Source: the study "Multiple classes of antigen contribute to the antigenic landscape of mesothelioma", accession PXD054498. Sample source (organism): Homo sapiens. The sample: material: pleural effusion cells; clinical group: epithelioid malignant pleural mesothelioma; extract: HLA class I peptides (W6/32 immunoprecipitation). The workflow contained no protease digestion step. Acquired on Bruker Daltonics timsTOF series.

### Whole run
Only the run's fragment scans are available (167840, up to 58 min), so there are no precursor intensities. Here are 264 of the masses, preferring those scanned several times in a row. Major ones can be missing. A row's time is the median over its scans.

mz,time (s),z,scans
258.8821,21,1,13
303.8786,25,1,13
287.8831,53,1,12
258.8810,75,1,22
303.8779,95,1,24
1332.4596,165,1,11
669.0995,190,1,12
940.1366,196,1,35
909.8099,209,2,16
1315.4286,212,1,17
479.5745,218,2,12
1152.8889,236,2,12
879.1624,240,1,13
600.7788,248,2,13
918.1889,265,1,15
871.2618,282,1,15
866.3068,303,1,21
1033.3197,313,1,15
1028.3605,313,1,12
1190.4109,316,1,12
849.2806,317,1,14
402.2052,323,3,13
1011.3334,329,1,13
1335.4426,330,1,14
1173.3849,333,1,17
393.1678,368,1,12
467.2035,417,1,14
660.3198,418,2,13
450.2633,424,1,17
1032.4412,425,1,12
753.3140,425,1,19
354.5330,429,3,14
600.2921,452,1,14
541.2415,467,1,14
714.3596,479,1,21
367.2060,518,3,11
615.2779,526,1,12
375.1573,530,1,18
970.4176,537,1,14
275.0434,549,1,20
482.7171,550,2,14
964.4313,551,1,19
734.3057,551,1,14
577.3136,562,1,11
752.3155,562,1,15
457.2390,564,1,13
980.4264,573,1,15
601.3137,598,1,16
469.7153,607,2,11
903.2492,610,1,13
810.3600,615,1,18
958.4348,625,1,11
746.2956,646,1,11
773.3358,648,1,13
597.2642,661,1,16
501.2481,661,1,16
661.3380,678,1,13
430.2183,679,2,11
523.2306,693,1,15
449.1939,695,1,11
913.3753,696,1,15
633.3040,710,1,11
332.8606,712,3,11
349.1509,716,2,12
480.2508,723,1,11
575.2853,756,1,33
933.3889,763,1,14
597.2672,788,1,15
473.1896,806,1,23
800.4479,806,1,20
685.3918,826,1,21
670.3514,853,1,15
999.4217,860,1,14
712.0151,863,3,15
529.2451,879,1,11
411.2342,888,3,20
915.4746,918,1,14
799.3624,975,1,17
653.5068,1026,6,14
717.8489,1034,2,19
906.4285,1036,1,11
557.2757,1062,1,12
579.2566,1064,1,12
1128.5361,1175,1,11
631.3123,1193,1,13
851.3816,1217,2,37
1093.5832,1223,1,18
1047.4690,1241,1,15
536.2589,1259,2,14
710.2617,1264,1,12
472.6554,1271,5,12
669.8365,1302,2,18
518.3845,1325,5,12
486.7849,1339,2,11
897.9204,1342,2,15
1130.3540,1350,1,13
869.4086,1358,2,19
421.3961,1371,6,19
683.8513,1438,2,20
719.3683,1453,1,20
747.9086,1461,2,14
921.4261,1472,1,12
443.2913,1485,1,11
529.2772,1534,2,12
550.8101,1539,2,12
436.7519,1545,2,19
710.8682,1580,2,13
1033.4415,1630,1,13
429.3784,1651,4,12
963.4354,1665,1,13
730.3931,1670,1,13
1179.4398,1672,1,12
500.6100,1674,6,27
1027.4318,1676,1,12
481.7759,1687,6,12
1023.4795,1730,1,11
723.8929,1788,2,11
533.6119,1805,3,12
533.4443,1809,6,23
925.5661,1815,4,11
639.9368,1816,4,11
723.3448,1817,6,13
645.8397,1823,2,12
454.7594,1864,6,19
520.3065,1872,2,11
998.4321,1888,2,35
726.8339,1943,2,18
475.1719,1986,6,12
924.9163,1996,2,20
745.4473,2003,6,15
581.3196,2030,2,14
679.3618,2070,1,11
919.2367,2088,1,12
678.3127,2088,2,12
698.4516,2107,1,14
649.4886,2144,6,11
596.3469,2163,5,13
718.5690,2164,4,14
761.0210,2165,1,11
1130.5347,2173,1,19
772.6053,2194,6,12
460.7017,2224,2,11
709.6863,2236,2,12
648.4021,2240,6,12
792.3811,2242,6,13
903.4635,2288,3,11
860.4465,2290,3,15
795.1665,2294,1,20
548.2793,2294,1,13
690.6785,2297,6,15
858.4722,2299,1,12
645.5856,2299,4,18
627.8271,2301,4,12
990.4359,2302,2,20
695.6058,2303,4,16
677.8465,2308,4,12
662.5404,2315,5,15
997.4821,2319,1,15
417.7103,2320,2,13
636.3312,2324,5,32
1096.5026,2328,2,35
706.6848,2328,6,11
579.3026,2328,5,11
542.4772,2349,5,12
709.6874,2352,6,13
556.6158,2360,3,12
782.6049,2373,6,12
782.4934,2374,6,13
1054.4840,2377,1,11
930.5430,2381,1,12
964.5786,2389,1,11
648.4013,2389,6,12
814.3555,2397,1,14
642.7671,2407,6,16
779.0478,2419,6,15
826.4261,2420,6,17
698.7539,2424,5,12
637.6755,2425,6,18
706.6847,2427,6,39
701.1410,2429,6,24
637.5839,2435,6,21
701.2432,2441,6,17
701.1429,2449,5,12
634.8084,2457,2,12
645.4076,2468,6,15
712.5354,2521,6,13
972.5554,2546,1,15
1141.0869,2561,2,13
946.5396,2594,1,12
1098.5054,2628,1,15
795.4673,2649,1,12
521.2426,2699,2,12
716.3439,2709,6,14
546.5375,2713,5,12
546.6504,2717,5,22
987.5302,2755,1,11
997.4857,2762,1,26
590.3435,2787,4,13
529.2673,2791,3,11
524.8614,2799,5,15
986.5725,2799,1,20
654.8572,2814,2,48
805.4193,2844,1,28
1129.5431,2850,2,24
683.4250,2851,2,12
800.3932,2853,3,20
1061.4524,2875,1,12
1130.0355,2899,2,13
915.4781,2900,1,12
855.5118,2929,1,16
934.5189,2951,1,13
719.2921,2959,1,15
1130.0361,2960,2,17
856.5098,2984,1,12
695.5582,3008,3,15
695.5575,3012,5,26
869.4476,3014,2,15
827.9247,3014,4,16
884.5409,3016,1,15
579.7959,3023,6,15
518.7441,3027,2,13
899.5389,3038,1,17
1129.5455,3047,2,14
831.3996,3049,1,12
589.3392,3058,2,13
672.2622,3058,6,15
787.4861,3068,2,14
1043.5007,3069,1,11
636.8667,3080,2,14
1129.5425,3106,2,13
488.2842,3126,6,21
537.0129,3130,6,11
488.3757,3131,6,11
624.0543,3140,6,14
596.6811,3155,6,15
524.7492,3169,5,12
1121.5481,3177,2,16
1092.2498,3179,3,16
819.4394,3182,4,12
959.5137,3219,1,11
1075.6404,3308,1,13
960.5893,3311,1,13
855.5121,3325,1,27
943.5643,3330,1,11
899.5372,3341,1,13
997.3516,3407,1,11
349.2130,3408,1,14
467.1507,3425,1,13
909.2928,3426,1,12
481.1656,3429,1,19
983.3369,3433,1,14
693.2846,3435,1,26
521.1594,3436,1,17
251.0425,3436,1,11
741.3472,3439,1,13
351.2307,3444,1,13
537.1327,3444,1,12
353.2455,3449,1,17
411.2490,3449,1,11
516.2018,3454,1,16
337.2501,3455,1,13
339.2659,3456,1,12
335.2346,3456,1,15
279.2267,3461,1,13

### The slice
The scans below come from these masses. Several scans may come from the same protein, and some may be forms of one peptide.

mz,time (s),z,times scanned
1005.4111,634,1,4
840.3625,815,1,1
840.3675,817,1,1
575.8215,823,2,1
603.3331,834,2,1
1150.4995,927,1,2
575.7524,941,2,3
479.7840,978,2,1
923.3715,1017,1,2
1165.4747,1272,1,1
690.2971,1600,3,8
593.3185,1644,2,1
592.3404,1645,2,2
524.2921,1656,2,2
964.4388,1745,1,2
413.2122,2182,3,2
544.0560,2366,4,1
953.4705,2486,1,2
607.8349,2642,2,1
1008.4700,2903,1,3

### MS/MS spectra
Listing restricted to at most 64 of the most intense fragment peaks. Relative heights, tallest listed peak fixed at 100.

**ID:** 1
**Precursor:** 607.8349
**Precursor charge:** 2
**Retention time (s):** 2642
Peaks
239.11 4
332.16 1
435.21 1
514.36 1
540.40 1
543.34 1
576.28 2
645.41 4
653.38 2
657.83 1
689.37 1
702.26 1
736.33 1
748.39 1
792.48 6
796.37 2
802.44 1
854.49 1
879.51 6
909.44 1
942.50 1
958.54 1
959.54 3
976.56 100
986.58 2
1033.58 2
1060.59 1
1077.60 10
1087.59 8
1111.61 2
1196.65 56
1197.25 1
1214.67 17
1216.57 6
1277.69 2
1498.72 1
Assignment: HTPSFMLILR (99%)
Matched peaks:
514.36 → y4
645.41 → y5 +M
792.48 → y6 +F
879.51 → y7 +S
976.56 → y8 +P
1077.60 → y9 +T
239.11 → b2 +HT
958.54 → y8-H2O
959.54 → y8-NH3
1060.59 → y9-NH3
796.37 → b7-H2O
909.44 → b8-H2O
1214.67 → precursor
332.16 → internal PSF
576.28 → internal PSFML
689.37 → internal PSFMLI

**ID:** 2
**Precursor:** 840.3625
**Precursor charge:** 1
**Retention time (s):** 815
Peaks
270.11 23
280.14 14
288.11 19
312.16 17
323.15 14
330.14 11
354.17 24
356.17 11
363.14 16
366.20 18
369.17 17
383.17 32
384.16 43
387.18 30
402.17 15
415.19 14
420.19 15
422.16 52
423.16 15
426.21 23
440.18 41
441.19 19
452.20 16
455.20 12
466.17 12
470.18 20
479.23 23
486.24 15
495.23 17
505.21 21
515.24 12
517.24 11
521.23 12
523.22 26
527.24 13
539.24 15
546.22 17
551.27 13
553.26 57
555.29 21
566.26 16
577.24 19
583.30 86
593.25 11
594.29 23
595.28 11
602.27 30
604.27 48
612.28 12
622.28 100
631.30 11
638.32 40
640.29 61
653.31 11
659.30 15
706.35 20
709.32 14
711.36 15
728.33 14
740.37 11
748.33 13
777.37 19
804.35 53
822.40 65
Assignment: AESLGGSGY (99%)
Matched peaks:
440.18 → y5
553.26 → y6 +L
640.29 → y7 +S
288.11 → b3 +AES
515.24 → b6 +LGG
602.27 → b7 +S
659.30 → b8 +G
422.16 → y5-H2O
622.28 → y7-H2O
631.30 → a8
387.18 → internal ESLG
441.19 → y5 13C

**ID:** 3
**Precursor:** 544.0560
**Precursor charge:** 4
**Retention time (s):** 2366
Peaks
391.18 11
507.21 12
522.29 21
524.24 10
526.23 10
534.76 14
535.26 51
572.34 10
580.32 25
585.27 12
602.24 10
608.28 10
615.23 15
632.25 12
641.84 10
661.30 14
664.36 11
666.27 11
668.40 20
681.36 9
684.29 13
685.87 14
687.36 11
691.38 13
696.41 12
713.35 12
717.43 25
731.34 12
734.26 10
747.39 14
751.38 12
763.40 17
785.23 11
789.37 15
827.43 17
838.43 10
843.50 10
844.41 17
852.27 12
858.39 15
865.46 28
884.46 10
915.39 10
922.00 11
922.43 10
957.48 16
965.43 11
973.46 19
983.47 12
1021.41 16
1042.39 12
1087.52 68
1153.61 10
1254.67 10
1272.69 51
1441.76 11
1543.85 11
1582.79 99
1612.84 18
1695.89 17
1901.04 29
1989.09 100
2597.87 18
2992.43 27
Assignment: not identified

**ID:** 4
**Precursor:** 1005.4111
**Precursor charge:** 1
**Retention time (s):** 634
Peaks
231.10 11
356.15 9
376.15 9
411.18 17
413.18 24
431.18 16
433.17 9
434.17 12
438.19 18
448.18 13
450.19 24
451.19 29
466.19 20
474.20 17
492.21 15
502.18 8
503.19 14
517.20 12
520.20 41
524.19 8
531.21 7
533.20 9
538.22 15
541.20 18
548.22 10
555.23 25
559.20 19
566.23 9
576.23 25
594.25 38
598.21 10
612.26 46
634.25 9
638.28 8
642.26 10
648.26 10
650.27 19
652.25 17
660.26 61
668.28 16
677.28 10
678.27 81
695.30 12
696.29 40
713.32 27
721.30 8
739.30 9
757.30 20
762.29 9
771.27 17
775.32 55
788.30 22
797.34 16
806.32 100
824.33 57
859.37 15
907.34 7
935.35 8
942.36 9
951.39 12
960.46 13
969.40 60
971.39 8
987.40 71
Assignment: ETYGSGTQY (99%)
Matched peaks:
411.18 → y3 +TQY
555.23 → y5 +SG
612.26 → y6 +G
775.32 → y7 +Y
231.10 → b2 +ET
451.19 → b4 +YG
538.22 → b5 +S
696.29 → b7 +GT
824.33 → b8 +Q
450.19 → y4-H2O
594.25 → y6-H2O
757.30 → y7-H2O
859.37 → y8-NH3
433.17 → b4-H2O
520.20 → b5-H2O
678.27 → b7-H2O
806.32 → b8-H2O
668.28 → a7
987.40 → precursor-H2O

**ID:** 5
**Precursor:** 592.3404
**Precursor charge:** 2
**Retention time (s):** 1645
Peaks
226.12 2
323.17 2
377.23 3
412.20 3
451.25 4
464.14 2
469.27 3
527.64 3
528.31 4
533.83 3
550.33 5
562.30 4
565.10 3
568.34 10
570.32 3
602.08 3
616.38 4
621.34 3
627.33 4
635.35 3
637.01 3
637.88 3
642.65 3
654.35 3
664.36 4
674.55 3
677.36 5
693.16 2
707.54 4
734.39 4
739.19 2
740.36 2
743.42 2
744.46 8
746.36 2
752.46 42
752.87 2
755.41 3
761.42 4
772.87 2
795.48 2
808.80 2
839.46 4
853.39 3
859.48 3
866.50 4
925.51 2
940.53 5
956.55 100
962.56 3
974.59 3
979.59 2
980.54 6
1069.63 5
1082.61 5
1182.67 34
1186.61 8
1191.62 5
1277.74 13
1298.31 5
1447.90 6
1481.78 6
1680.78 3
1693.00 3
Assignment: NIPDKKVALW (99%)
Matched peaks:
616.38 → y5
744.46 → y6 +K
859.48 → y7 +D
956.55 → y8 +P
1069.63 → y9 +I
795.48 → b7
866.50 → b8 +A
979.59 → b9 +L
962.56 → b9-NH3
469.27 → internal PDKK
568.34 → internal PDKKV

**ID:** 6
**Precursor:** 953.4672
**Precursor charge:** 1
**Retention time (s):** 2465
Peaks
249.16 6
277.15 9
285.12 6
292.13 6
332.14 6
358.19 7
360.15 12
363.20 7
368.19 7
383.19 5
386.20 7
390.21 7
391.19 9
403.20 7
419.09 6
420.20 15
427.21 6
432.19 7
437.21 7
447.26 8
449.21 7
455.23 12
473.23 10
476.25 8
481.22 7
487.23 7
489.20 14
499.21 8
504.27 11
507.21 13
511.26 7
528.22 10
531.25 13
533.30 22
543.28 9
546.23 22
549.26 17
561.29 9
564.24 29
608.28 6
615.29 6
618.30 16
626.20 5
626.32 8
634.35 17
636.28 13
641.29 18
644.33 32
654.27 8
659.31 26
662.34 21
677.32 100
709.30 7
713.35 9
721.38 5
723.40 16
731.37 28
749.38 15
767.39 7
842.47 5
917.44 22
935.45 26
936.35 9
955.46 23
Assignment: YILGGGTSW (99%)
Matched peaks:
292.13 → y2 +SW
507.21 → y5 +GGT
564.24 → y6 +G
677.32 → y7 +L
277.15 → b2 +YI
447.26 → b4 +LG
504.27 → b5 +G
561.29 → b6 +G
662.34 → b7 +T
749.38 → b8 +S
432.19 → y4-H2O
489.20 → y5-H2O
546.23 → y6-H2O
659.31 → y7-H2O
543.28 → b6-H2O
644.33 → b7-H2O
731.37 → b8-H2O
249.16 → a2
533.30 → a6
634.35 → a7
721.38 → a8
935.45 → precursor-H2O

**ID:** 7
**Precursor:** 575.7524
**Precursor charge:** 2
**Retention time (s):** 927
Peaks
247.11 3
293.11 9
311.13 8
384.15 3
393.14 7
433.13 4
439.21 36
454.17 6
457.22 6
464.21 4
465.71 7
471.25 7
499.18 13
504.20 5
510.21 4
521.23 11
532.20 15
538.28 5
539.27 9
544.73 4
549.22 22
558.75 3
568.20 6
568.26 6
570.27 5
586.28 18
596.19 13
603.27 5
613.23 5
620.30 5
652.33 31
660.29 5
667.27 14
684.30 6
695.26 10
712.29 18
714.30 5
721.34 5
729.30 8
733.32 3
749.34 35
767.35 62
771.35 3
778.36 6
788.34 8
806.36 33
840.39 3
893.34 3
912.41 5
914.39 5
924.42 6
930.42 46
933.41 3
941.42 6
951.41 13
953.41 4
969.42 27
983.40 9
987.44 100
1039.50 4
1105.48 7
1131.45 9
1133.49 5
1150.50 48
Assignment: YGYDNVKEY (99%)
Matched peaks:
439.21 → y3 +KEY
538.28 → y4 +V
652.33 → y5 +N
767.35 → y6 +D
930.42 → y7 +Y
465.71 → y7^2
987.44 → y8 +G
384.15 → b3 +YGY
499.18 → b4 +D
613.23 → b5 +N
712.29 → b6 +V
840.39 → b7 +K
969.42 → b8 +E
293.11 → y2-H2O
749.34 → y6-H2O
912.41 → y7-H2O
596.19 → b5-NH3
695.26 → b6-NH3
951.41 → b8-H2O
684.30 → a6
941.42 → a8
1150.50 → precursor
393.14 → internal YDN
471.25 → internal NVKE

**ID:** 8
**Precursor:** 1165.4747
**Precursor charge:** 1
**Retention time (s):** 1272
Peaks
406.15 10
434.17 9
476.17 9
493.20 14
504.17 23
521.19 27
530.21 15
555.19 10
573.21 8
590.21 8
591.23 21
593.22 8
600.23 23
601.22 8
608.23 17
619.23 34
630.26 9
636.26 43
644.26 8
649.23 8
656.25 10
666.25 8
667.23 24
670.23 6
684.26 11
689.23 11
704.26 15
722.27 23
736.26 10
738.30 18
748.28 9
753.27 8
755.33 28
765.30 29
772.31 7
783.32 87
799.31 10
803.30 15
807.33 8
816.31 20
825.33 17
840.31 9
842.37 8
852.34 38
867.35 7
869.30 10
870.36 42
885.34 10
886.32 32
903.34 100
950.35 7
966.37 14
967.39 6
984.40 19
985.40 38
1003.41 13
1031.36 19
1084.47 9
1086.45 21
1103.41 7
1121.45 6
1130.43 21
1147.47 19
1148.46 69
Assignment: YVSDGNFSNY (99%)
Matched peaks:
644.26 → y5
816.31 → y7 +DG
903.34 → y8 +S
636.26 → b6
783.32 → b7 +F
870.36 → b8 +S
984.40 → b9 +N
684.26 → y6-NH3
885.34 → y8-H2O
886.32 → y8-NH3
619.23 → b6-NH3
755.33 → a7
842.37 → a8
1147.47 → precursor-H2O
434.17 → internal DGNF

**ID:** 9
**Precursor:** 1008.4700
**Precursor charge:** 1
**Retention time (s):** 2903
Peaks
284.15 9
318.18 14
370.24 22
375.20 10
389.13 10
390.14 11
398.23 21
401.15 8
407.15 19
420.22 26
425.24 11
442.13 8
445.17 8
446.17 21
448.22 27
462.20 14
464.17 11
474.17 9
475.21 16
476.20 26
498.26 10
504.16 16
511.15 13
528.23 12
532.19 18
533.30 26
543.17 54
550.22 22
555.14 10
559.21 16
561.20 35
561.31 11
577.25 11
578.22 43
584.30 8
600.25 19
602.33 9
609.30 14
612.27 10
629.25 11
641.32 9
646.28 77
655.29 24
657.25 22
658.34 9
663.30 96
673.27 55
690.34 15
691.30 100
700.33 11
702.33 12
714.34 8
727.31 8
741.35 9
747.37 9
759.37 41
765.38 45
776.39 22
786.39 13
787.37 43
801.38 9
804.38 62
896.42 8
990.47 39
Assignment: NEYGGGLLW (99%)
Matched peaks:
318.18 → y2 +LW
602.33 → y6
765.38 → y7 +Y
407.15 → b3 +NEY
464.17 → b4 +G
578.22 → b6 +GG
691.30 → b7 +L
804.38 → b8 +L
446.17 → b4-H2O
504.16 → b5-NH3
561.20 → b6-NH3
786.39 → b8-H2O
787.37 → b8-NH3
550.22 → a6
663.30 → a7
776.39 → a8
990.47 → precursor-H2O

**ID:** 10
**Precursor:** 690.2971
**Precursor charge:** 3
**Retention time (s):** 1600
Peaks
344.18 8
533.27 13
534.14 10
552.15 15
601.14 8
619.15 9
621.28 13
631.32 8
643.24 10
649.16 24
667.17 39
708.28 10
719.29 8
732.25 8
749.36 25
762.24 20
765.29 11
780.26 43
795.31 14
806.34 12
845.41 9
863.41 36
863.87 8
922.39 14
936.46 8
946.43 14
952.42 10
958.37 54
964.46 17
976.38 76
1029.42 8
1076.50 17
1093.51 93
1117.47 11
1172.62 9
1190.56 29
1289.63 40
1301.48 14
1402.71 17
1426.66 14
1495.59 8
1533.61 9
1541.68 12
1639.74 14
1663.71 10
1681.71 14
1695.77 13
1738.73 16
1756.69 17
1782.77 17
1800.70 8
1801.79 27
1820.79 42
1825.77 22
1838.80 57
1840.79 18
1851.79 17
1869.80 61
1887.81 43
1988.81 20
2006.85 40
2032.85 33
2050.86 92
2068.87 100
Assignment: unknown

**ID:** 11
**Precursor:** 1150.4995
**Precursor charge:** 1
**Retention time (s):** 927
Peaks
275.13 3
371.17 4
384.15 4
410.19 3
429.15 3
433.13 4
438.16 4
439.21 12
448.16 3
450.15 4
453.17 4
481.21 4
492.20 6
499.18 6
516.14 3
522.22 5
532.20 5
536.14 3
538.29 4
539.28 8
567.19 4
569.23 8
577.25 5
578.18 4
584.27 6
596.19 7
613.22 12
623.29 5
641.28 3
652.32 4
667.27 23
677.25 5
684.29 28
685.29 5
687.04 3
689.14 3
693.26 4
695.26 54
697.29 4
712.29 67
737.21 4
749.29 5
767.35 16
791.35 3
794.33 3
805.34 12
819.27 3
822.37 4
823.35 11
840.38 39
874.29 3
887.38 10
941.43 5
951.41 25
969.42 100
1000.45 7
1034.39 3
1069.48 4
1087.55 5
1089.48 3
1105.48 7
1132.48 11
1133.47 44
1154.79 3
Same neutral mass as scan 7, at another charge and at about the same time. Recurring here: that scan's b5, b6, b7, b8, y3, y4, y5 and y6.
Assignment: YGYDNVKEY (99%)
Matched peaks:
439.21 → y3 +KEY
538.29 → y4 +V
652.32 → y5 +N
767.35 → y6 +D
384.15 → b3 +YGY
499.18 → b4 +D
613.22 → b5 +N
712.29 → b6 +V
840.38 → b7 +K
969.42 → b8 +E
596.19 → b5-NH3
695.26 → b6-NH3
822.37 → b7-H2O
823.35 → b7-NH3
951.41 → b8-H2O
684.29 → a6
941.43 → a8
1132.48 → precursor-H2O
1133.47 → precursor-NH3
685.29 → a6 13C

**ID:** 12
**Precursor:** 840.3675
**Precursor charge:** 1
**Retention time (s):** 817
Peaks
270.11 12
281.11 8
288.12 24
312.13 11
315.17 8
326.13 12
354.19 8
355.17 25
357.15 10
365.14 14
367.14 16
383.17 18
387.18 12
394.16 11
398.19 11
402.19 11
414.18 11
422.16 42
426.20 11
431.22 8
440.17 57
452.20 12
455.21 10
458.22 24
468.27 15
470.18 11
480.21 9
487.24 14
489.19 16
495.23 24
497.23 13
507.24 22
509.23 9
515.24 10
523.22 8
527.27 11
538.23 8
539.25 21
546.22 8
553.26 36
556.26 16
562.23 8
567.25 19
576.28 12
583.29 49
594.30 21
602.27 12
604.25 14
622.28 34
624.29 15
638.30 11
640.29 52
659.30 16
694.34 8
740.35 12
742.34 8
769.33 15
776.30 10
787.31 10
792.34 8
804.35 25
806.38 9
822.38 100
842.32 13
Same precursor as scan 2 and at about the same time. The peaks in common include scan 2's b3, b6, b7, b8, y5, y6 and y7.
Assignment: AESLGGSGY (99%)
Matched peaks:
326.13 → y3 +SGY
440.17 → y5 +GG
553.26 → y6 +L
640.29 → y7 +S
769.33 → y8 +E
288.12 → b3 +AES
458.22 → b5 +LG
515.24 → b6 +G
602.27 → b7 +S
659.30 → b8 +G
365.14 → y4-H2O
422.16 → y5-H2O
497.23 → b6-H2O
487.24 → a6
315.17 → internal SLGG

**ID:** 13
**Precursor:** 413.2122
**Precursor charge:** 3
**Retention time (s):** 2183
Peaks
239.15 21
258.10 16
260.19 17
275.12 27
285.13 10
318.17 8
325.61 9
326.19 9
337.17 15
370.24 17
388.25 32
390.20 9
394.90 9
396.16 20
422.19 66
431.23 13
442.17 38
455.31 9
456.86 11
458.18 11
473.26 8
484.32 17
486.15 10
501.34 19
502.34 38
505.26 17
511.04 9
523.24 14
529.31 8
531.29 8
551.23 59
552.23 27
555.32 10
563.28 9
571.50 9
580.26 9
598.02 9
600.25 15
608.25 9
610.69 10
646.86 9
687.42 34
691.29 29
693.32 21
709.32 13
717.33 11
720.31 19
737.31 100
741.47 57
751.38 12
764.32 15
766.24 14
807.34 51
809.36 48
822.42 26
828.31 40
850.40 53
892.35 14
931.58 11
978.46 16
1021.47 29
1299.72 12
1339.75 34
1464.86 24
Assignment: HHFEWIQKL (90%)
Matched peaks:
260.19 → y2 +KL
388.25 → y3 +Q
501.34 → y4 +I
687.42 → y5 +W
275.12 → b2 +HH
422.19 → b3 +F
551.23 → b4 +E
737.31 → b5 +W
850.40 → b6 +I
978.46 → b7 +Q
370.24 → y3-H2O
484.32 → y4-NH3
473.26 → y7-H2O^2
523.24 → a4
709.32 → a5
600.25 → internal HFEW
552.23 → b4 13C

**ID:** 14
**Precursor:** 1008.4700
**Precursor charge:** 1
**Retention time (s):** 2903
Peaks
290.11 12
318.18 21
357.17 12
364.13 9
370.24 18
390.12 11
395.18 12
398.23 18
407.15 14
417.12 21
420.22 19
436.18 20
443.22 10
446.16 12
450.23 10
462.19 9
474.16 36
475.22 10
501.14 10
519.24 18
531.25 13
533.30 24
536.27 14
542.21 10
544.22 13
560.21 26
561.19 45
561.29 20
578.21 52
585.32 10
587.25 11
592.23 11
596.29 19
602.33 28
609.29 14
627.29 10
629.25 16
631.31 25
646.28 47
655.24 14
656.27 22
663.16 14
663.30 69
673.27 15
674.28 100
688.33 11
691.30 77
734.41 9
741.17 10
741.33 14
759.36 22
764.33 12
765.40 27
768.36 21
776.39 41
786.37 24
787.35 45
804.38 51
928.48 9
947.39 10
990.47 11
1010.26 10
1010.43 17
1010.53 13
Same precursor as scan 9 and at about the same time. The peaks in common include scan 9's b3, b6, b7, b8, y2, y6 and y7.
Assignment: NEYGGGLLW (99%)
Matched peaks:
318.18 → y2 +LW
602.33 → y6
765.40 → y7 +Y
407.15 → b3 +NEY
578.21 → b6 +GGG
691.30 → b7 +L
804.38 → b8 +L
446.16 → b4-H2O
560.21 → b6-H2O
561.19 → b6-NH3
673.27 → b7-H2O
674.28 → b7-NH3
786.37 → b8-H2O
787.35 → b8-NH3
663.30 → a7
776.39 → a8
990.47 → precursor-H2O

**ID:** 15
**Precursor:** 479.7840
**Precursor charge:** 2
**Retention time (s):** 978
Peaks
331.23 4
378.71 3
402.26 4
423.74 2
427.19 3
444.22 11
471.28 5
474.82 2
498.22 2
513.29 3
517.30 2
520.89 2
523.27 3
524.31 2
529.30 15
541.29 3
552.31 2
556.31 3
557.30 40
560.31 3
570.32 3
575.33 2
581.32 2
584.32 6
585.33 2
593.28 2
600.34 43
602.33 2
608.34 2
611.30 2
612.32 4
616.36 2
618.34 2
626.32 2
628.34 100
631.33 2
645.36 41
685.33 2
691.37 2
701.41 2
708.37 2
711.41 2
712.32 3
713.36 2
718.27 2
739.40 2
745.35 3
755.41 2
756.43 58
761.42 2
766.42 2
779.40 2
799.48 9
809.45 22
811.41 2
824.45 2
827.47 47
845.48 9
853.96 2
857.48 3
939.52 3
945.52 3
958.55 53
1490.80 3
Assignment: TRDALAKAL (99%)
Matched peaks:
331.23 → y3 +KAL
402.26 → y4 +A
701.41 → y7 +DAL
444.22 → b4
557.30 → b5 +L
628.34 → b6 +A
756.43 → b7 +K
378.71 → b7^2
827.47 → b8 +A
427.19 → b4-NH3
611.30 → b6-NH3
739.40 → b7-NH3
809.45 → b8-H2O
529.30 → a5
600.34 → a6
799.48 → a8
471.28 → precursor-NH3^2
958.55 → precursor

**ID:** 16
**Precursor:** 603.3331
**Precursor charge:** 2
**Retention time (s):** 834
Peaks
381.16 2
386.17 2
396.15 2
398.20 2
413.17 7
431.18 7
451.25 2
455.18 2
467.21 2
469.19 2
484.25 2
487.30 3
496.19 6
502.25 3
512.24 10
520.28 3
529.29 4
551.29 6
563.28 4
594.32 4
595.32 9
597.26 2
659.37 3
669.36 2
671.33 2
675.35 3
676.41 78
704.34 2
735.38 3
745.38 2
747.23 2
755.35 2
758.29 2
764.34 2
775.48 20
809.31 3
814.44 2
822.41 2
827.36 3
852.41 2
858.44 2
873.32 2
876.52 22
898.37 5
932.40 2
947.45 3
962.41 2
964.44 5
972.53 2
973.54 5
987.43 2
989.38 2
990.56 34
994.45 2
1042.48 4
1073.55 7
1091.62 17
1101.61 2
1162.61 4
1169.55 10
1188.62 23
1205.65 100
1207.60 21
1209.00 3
Assignment: NTNTVPKLYR (99%)
Matched peaks:
676.41 → y5
775.48 → y6 +V
876.52 → y7 +T
990.56 → y8 +N
1091.62 → y9 +T
431.18 → b4
659.37 → y5-NH3
973.54 → y8-NH3
413.17 → b4-H2O
512.24 → b5-H2O
594.32 → precursor-H2O^2
1205.65 → precursor

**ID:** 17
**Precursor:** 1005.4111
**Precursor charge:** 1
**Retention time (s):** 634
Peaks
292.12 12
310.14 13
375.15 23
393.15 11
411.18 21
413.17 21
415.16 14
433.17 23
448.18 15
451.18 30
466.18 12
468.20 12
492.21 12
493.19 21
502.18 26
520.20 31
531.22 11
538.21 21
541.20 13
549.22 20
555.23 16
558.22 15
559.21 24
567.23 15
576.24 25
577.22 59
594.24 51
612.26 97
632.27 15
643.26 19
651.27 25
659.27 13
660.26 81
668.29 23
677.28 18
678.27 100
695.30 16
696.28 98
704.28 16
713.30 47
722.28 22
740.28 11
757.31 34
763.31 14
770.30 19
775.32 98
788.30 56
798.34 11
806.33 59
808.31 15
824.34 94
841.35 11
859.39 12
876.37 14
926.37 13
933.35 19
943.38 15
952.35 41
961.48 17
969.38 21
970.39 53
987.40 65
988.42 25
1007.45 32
The same precursor as scan 4 and at about the same time. The peaks in common include that scan's b5, b7, b8, y3, y5, y6 and y7.
Assignment: ETYGSGTQY (99%)
Matched peaks:
411.18 → y3 +TQY
468.20 → y4 +G
555.23 → y5 +S
612.26 → y6 +G
775.32 → y7 +Y
876.37 → y8 +T
451.18 → b4
538.21 → b5 +S
696.28 → b7 +GT
824.34 → b8 +Q
292.12 → y2-H2O
594.24 → y6-H2O
757.31 → y7-H2O
433.17 → b4-H2O
520.20 → b5-H2O
577.22 → b6-H2O
678.27 → b7-H2O
806.33 → b8-H2O
668.29 → a7
987.40 → precursor-H2O

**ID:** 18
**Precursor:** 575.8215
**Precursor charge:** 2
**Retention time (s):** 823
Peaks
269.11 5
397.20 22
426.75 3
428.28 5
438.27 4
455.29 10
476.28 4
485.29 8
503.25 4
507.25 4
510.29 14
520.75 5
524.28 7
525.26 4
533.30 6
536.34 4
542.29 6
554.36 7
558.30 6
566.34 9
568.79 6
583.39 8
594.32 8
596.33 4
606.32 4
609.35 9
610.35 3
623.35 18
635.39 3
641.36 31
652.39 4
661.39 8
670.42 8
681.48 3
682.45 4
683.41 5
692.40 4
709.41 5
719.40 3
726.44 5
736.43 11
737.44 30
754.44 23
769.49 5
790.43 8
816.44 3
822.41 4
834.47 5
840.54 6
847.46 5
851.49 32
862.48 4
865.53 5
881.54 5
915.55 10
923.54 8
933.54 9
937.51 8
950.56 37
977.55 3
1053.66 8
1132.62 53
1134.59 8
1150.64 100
Assignment: EAVNKVIKSY (99%)
Matched peaks:
269.11 → y2 +SY
397.20 → y3 +K
510.29 → y4 +I
609.35 → y5 +V
737.44 → y6 +K
851.49 → y7 +N
950.56 → y8 +V
542.29 → b5
641.36 → b6 +V
754.44 → b7 +I
485.29 → b9^2 +KS
834.47 → y7-NH3
933.54 → y8-NH3
524.28 → b5-H2O
525.26 → b5-NH3
623.35 → b6-H2O
736.43 → b7-H2O
476.28 → b9-H2O^2
726.44 → a7
1150.64 → precursor
428.28 → internal VIKS
455.29 → internal NKVI
610.35 → y5 13C

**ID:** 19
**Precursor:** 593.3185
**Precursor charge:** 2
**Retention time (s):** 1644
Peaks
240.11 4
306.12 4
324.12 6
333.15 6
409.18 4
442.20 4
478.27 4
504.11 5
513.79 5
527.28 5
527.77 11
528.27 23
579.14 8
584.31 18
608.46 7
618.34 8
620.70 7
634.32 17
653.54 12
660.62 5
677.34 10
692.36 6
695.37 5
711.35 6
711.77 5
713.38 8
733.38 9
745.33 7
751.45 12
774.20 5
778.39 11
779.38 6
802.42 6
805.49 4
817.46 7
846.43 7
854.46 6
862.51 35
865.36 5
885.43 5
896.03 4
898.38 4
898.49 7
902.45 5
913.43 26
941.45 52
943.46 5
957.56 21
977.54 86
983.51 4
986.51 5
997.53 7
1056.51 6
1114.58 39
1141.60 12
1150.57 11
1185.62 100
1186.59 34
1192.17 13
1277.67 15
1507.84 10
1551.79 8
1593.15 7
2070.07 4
Assignment: AHDGQRIYIL (99%)
Matched peaks:
805.49 → y6
862.51 → y7 +G
977.54 → y8 +D
1114.58 → y9 +H
333.15 → b6^2
778.39 → b7 +I
941.45 → b8 +Y
527.77 → b9^2 +I
306.12 → b3-H2O
584.31 → precursor-H2O^2
1185.62 → precursor

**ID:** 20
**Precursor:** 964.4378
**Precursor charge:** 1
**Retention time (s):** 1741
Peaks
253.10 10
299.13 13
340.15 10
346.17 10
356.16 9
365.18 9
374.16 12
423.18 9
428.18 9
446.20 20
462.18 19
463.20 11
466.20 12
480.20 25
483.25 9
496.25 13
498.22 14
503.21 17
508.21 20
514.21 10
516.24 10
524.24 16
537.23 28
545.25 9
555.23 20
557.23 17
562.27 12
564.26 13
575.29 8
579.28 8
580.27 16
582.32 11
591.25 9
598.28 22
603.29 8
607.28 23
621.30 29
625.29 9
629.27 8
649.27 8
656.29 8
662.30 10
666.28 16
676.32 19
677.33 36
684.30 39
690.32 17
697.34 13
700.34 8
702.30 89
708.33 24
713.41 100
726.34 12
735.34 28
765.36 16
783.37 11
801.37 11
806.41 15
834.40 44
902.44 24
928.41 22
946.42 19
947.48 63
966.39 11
Assignment: YVFGGTTGY (99%)
Matched peaks:
340.15 → y3 +TGY
498.22 → y5 +GT
555.23 → y6 +G
702.30 → y7 +F
801.37 → y8 +V
524.24 → b5
625.29 → b6 +T
726.34 → b7 +T
783.37 → b8 +G
423.18 → y4-H2O
480.20 → y5-H2O
537.23 → y6-H2O
684.30 → y7-H2O
607.28 → b6-H2O
708.33 → b7-H2O
765.36 → b8-H2O
496.25 → a5
946.42 → precursor-H2O

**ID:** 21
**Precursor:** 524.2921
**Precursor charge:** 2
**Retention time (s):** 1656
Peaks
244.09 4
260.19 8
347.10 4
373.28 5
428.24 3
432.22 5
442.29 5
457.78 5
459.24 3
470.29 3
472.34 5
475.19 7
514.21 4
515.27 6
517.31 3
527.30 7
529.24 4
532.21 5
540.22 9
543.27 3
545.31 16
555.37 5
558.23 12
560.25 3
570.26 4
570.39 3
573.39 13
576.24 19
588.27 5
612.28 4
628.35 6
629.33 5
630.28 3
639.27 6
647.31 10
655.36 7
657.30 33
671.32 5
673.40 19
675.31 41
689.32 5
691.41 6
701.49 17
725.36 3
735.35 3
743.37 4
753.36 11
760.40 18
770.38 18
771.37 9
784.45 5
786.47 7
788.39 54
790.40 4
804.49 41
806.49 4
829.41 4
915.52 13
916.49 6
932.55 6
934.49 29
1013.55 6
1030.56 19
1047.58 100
Assignment: DQCKTVLKL (99%)
Matched peaks:
260.19 → y2 +KL
373.28 → y3 +L
472.34 → y4 +V
573.39 → y5 +T
701.49 → y6 +K
804.49 → y7 +C
932.55 → y8 +Q
244.09 → b2 +DQ
347.10 → b3 +C
475.19 → b4 +K
576.24 → b5 +T
675.31 → b6 +V
788.39 → b7 +L
916.49 → b8 +K
786.47 → y7-H2O
915.52 → y8-NH3
457.78 → y8-H2O^2
558.23 → b5-H2O
657.30 → b6-H2O
770.38 → b7-H2O
771.37 → b7-NH3
647.31 → a6
760.40 → a7
1047.58 → precursor
432.22 → internal CKTV
442.29 → internal KTVL

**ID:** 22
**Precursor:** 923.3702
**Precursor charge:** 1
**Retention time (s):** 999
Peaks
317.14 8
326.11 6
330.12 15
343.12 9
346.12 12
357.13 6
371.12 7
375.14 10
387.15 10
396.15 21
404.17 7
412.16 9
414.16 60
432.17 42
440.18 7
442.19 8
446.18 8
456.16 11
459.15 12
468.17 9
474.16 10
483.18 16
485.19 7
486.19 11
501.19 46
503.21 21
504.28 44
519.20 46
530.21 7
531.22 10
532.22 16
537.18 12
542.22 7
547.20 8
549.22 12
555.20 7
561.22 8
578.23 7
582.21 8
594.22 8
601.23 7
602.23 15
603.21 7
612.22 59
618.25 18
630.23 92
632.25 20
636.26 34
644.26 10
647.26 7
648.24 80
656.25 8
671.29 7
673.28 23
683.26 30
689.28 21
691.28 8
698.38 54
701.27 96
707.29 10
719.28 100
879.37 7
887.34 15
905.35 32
Assignment: DTASGSEAW (99%)
Matched peaks:
549.22 → y5
636.26 → y6 +S
707.29 → y7 +A
375.14 → b4
432.17 → b5 +G
519.20 → b6 +S
648.24 → b7 +E
719.28 → b8 +A
531.22 → y5-H2O
618.25 → y6-H2O
689.28 → y7-H2O
357.13 → b4-H2O
414.16 → b5-H2O
501.19 → b6-H2O
630.23 → b7-H2O
701.27 → b8-H2O
404.17 → a5
691.28 → a8
905.35 → precursor-H2O
317.14 → internal TASG

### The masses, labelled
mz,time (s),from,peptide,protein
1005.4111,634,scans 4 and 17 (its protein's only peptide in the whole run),ETYGSGTQY,VPS36 (rests on one peptide)
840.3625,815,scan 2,AESLGGSGY,EFR3A
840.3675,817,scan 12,AESLGGSGY,EFR3A
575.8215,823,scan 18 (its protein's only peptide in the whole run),EAVNKVIKSY,PSMC2 (rests on one peptide)
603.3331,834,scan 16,NTNTVPKLYR,GTF2A1
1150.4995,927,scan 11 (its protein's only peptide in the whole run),YGYDNVKEY,CDCA7L (rests on one peptide)
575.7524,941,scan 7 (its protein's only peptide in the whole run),YGYDNVKEY,CDCA7L (rests on one peptide)
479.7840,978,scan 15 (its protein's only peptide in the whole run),TRDALAKAL,MYO1E (rests on one peptide)
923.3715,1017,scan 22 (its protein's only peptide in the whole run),DTASGSEAW,NAALADL1 (rests on one peptide)
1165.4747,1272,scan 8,YVSDGNFSNY,TENT5C
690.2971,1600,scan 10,not assigned,-
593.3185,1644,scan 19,AHDGQRIYIL,KLHDC10
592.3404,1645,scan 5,NIPDKKVALW,WDR44
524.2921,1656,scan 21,DQCKTVLKL,ATXN10
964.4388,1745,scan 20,YVFGGTTGY,KLHDC10
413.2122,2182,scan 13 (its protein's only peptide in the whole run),HHFEWIQKL,PRSS21 (rests on one peptide)
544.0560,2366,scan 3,not assigned,-
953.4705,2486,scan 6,YILGGGTSW,KLHDC10
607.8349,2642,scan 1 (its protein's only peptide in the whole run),HTPSFMLILR,SLCO2B1 (rests on one peptide)
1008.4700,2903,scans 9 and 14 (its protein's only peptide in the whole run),NEYGGGLLW,TGS1 (rests on one peptide)

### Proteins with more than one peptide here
- Scans 6, 19 and 20: 3 peptides of Kelch domain-containing protein 10 (KLHDC10, Q6PID8). These scans cover residues 220-228 and 266-281 of its 442 residues.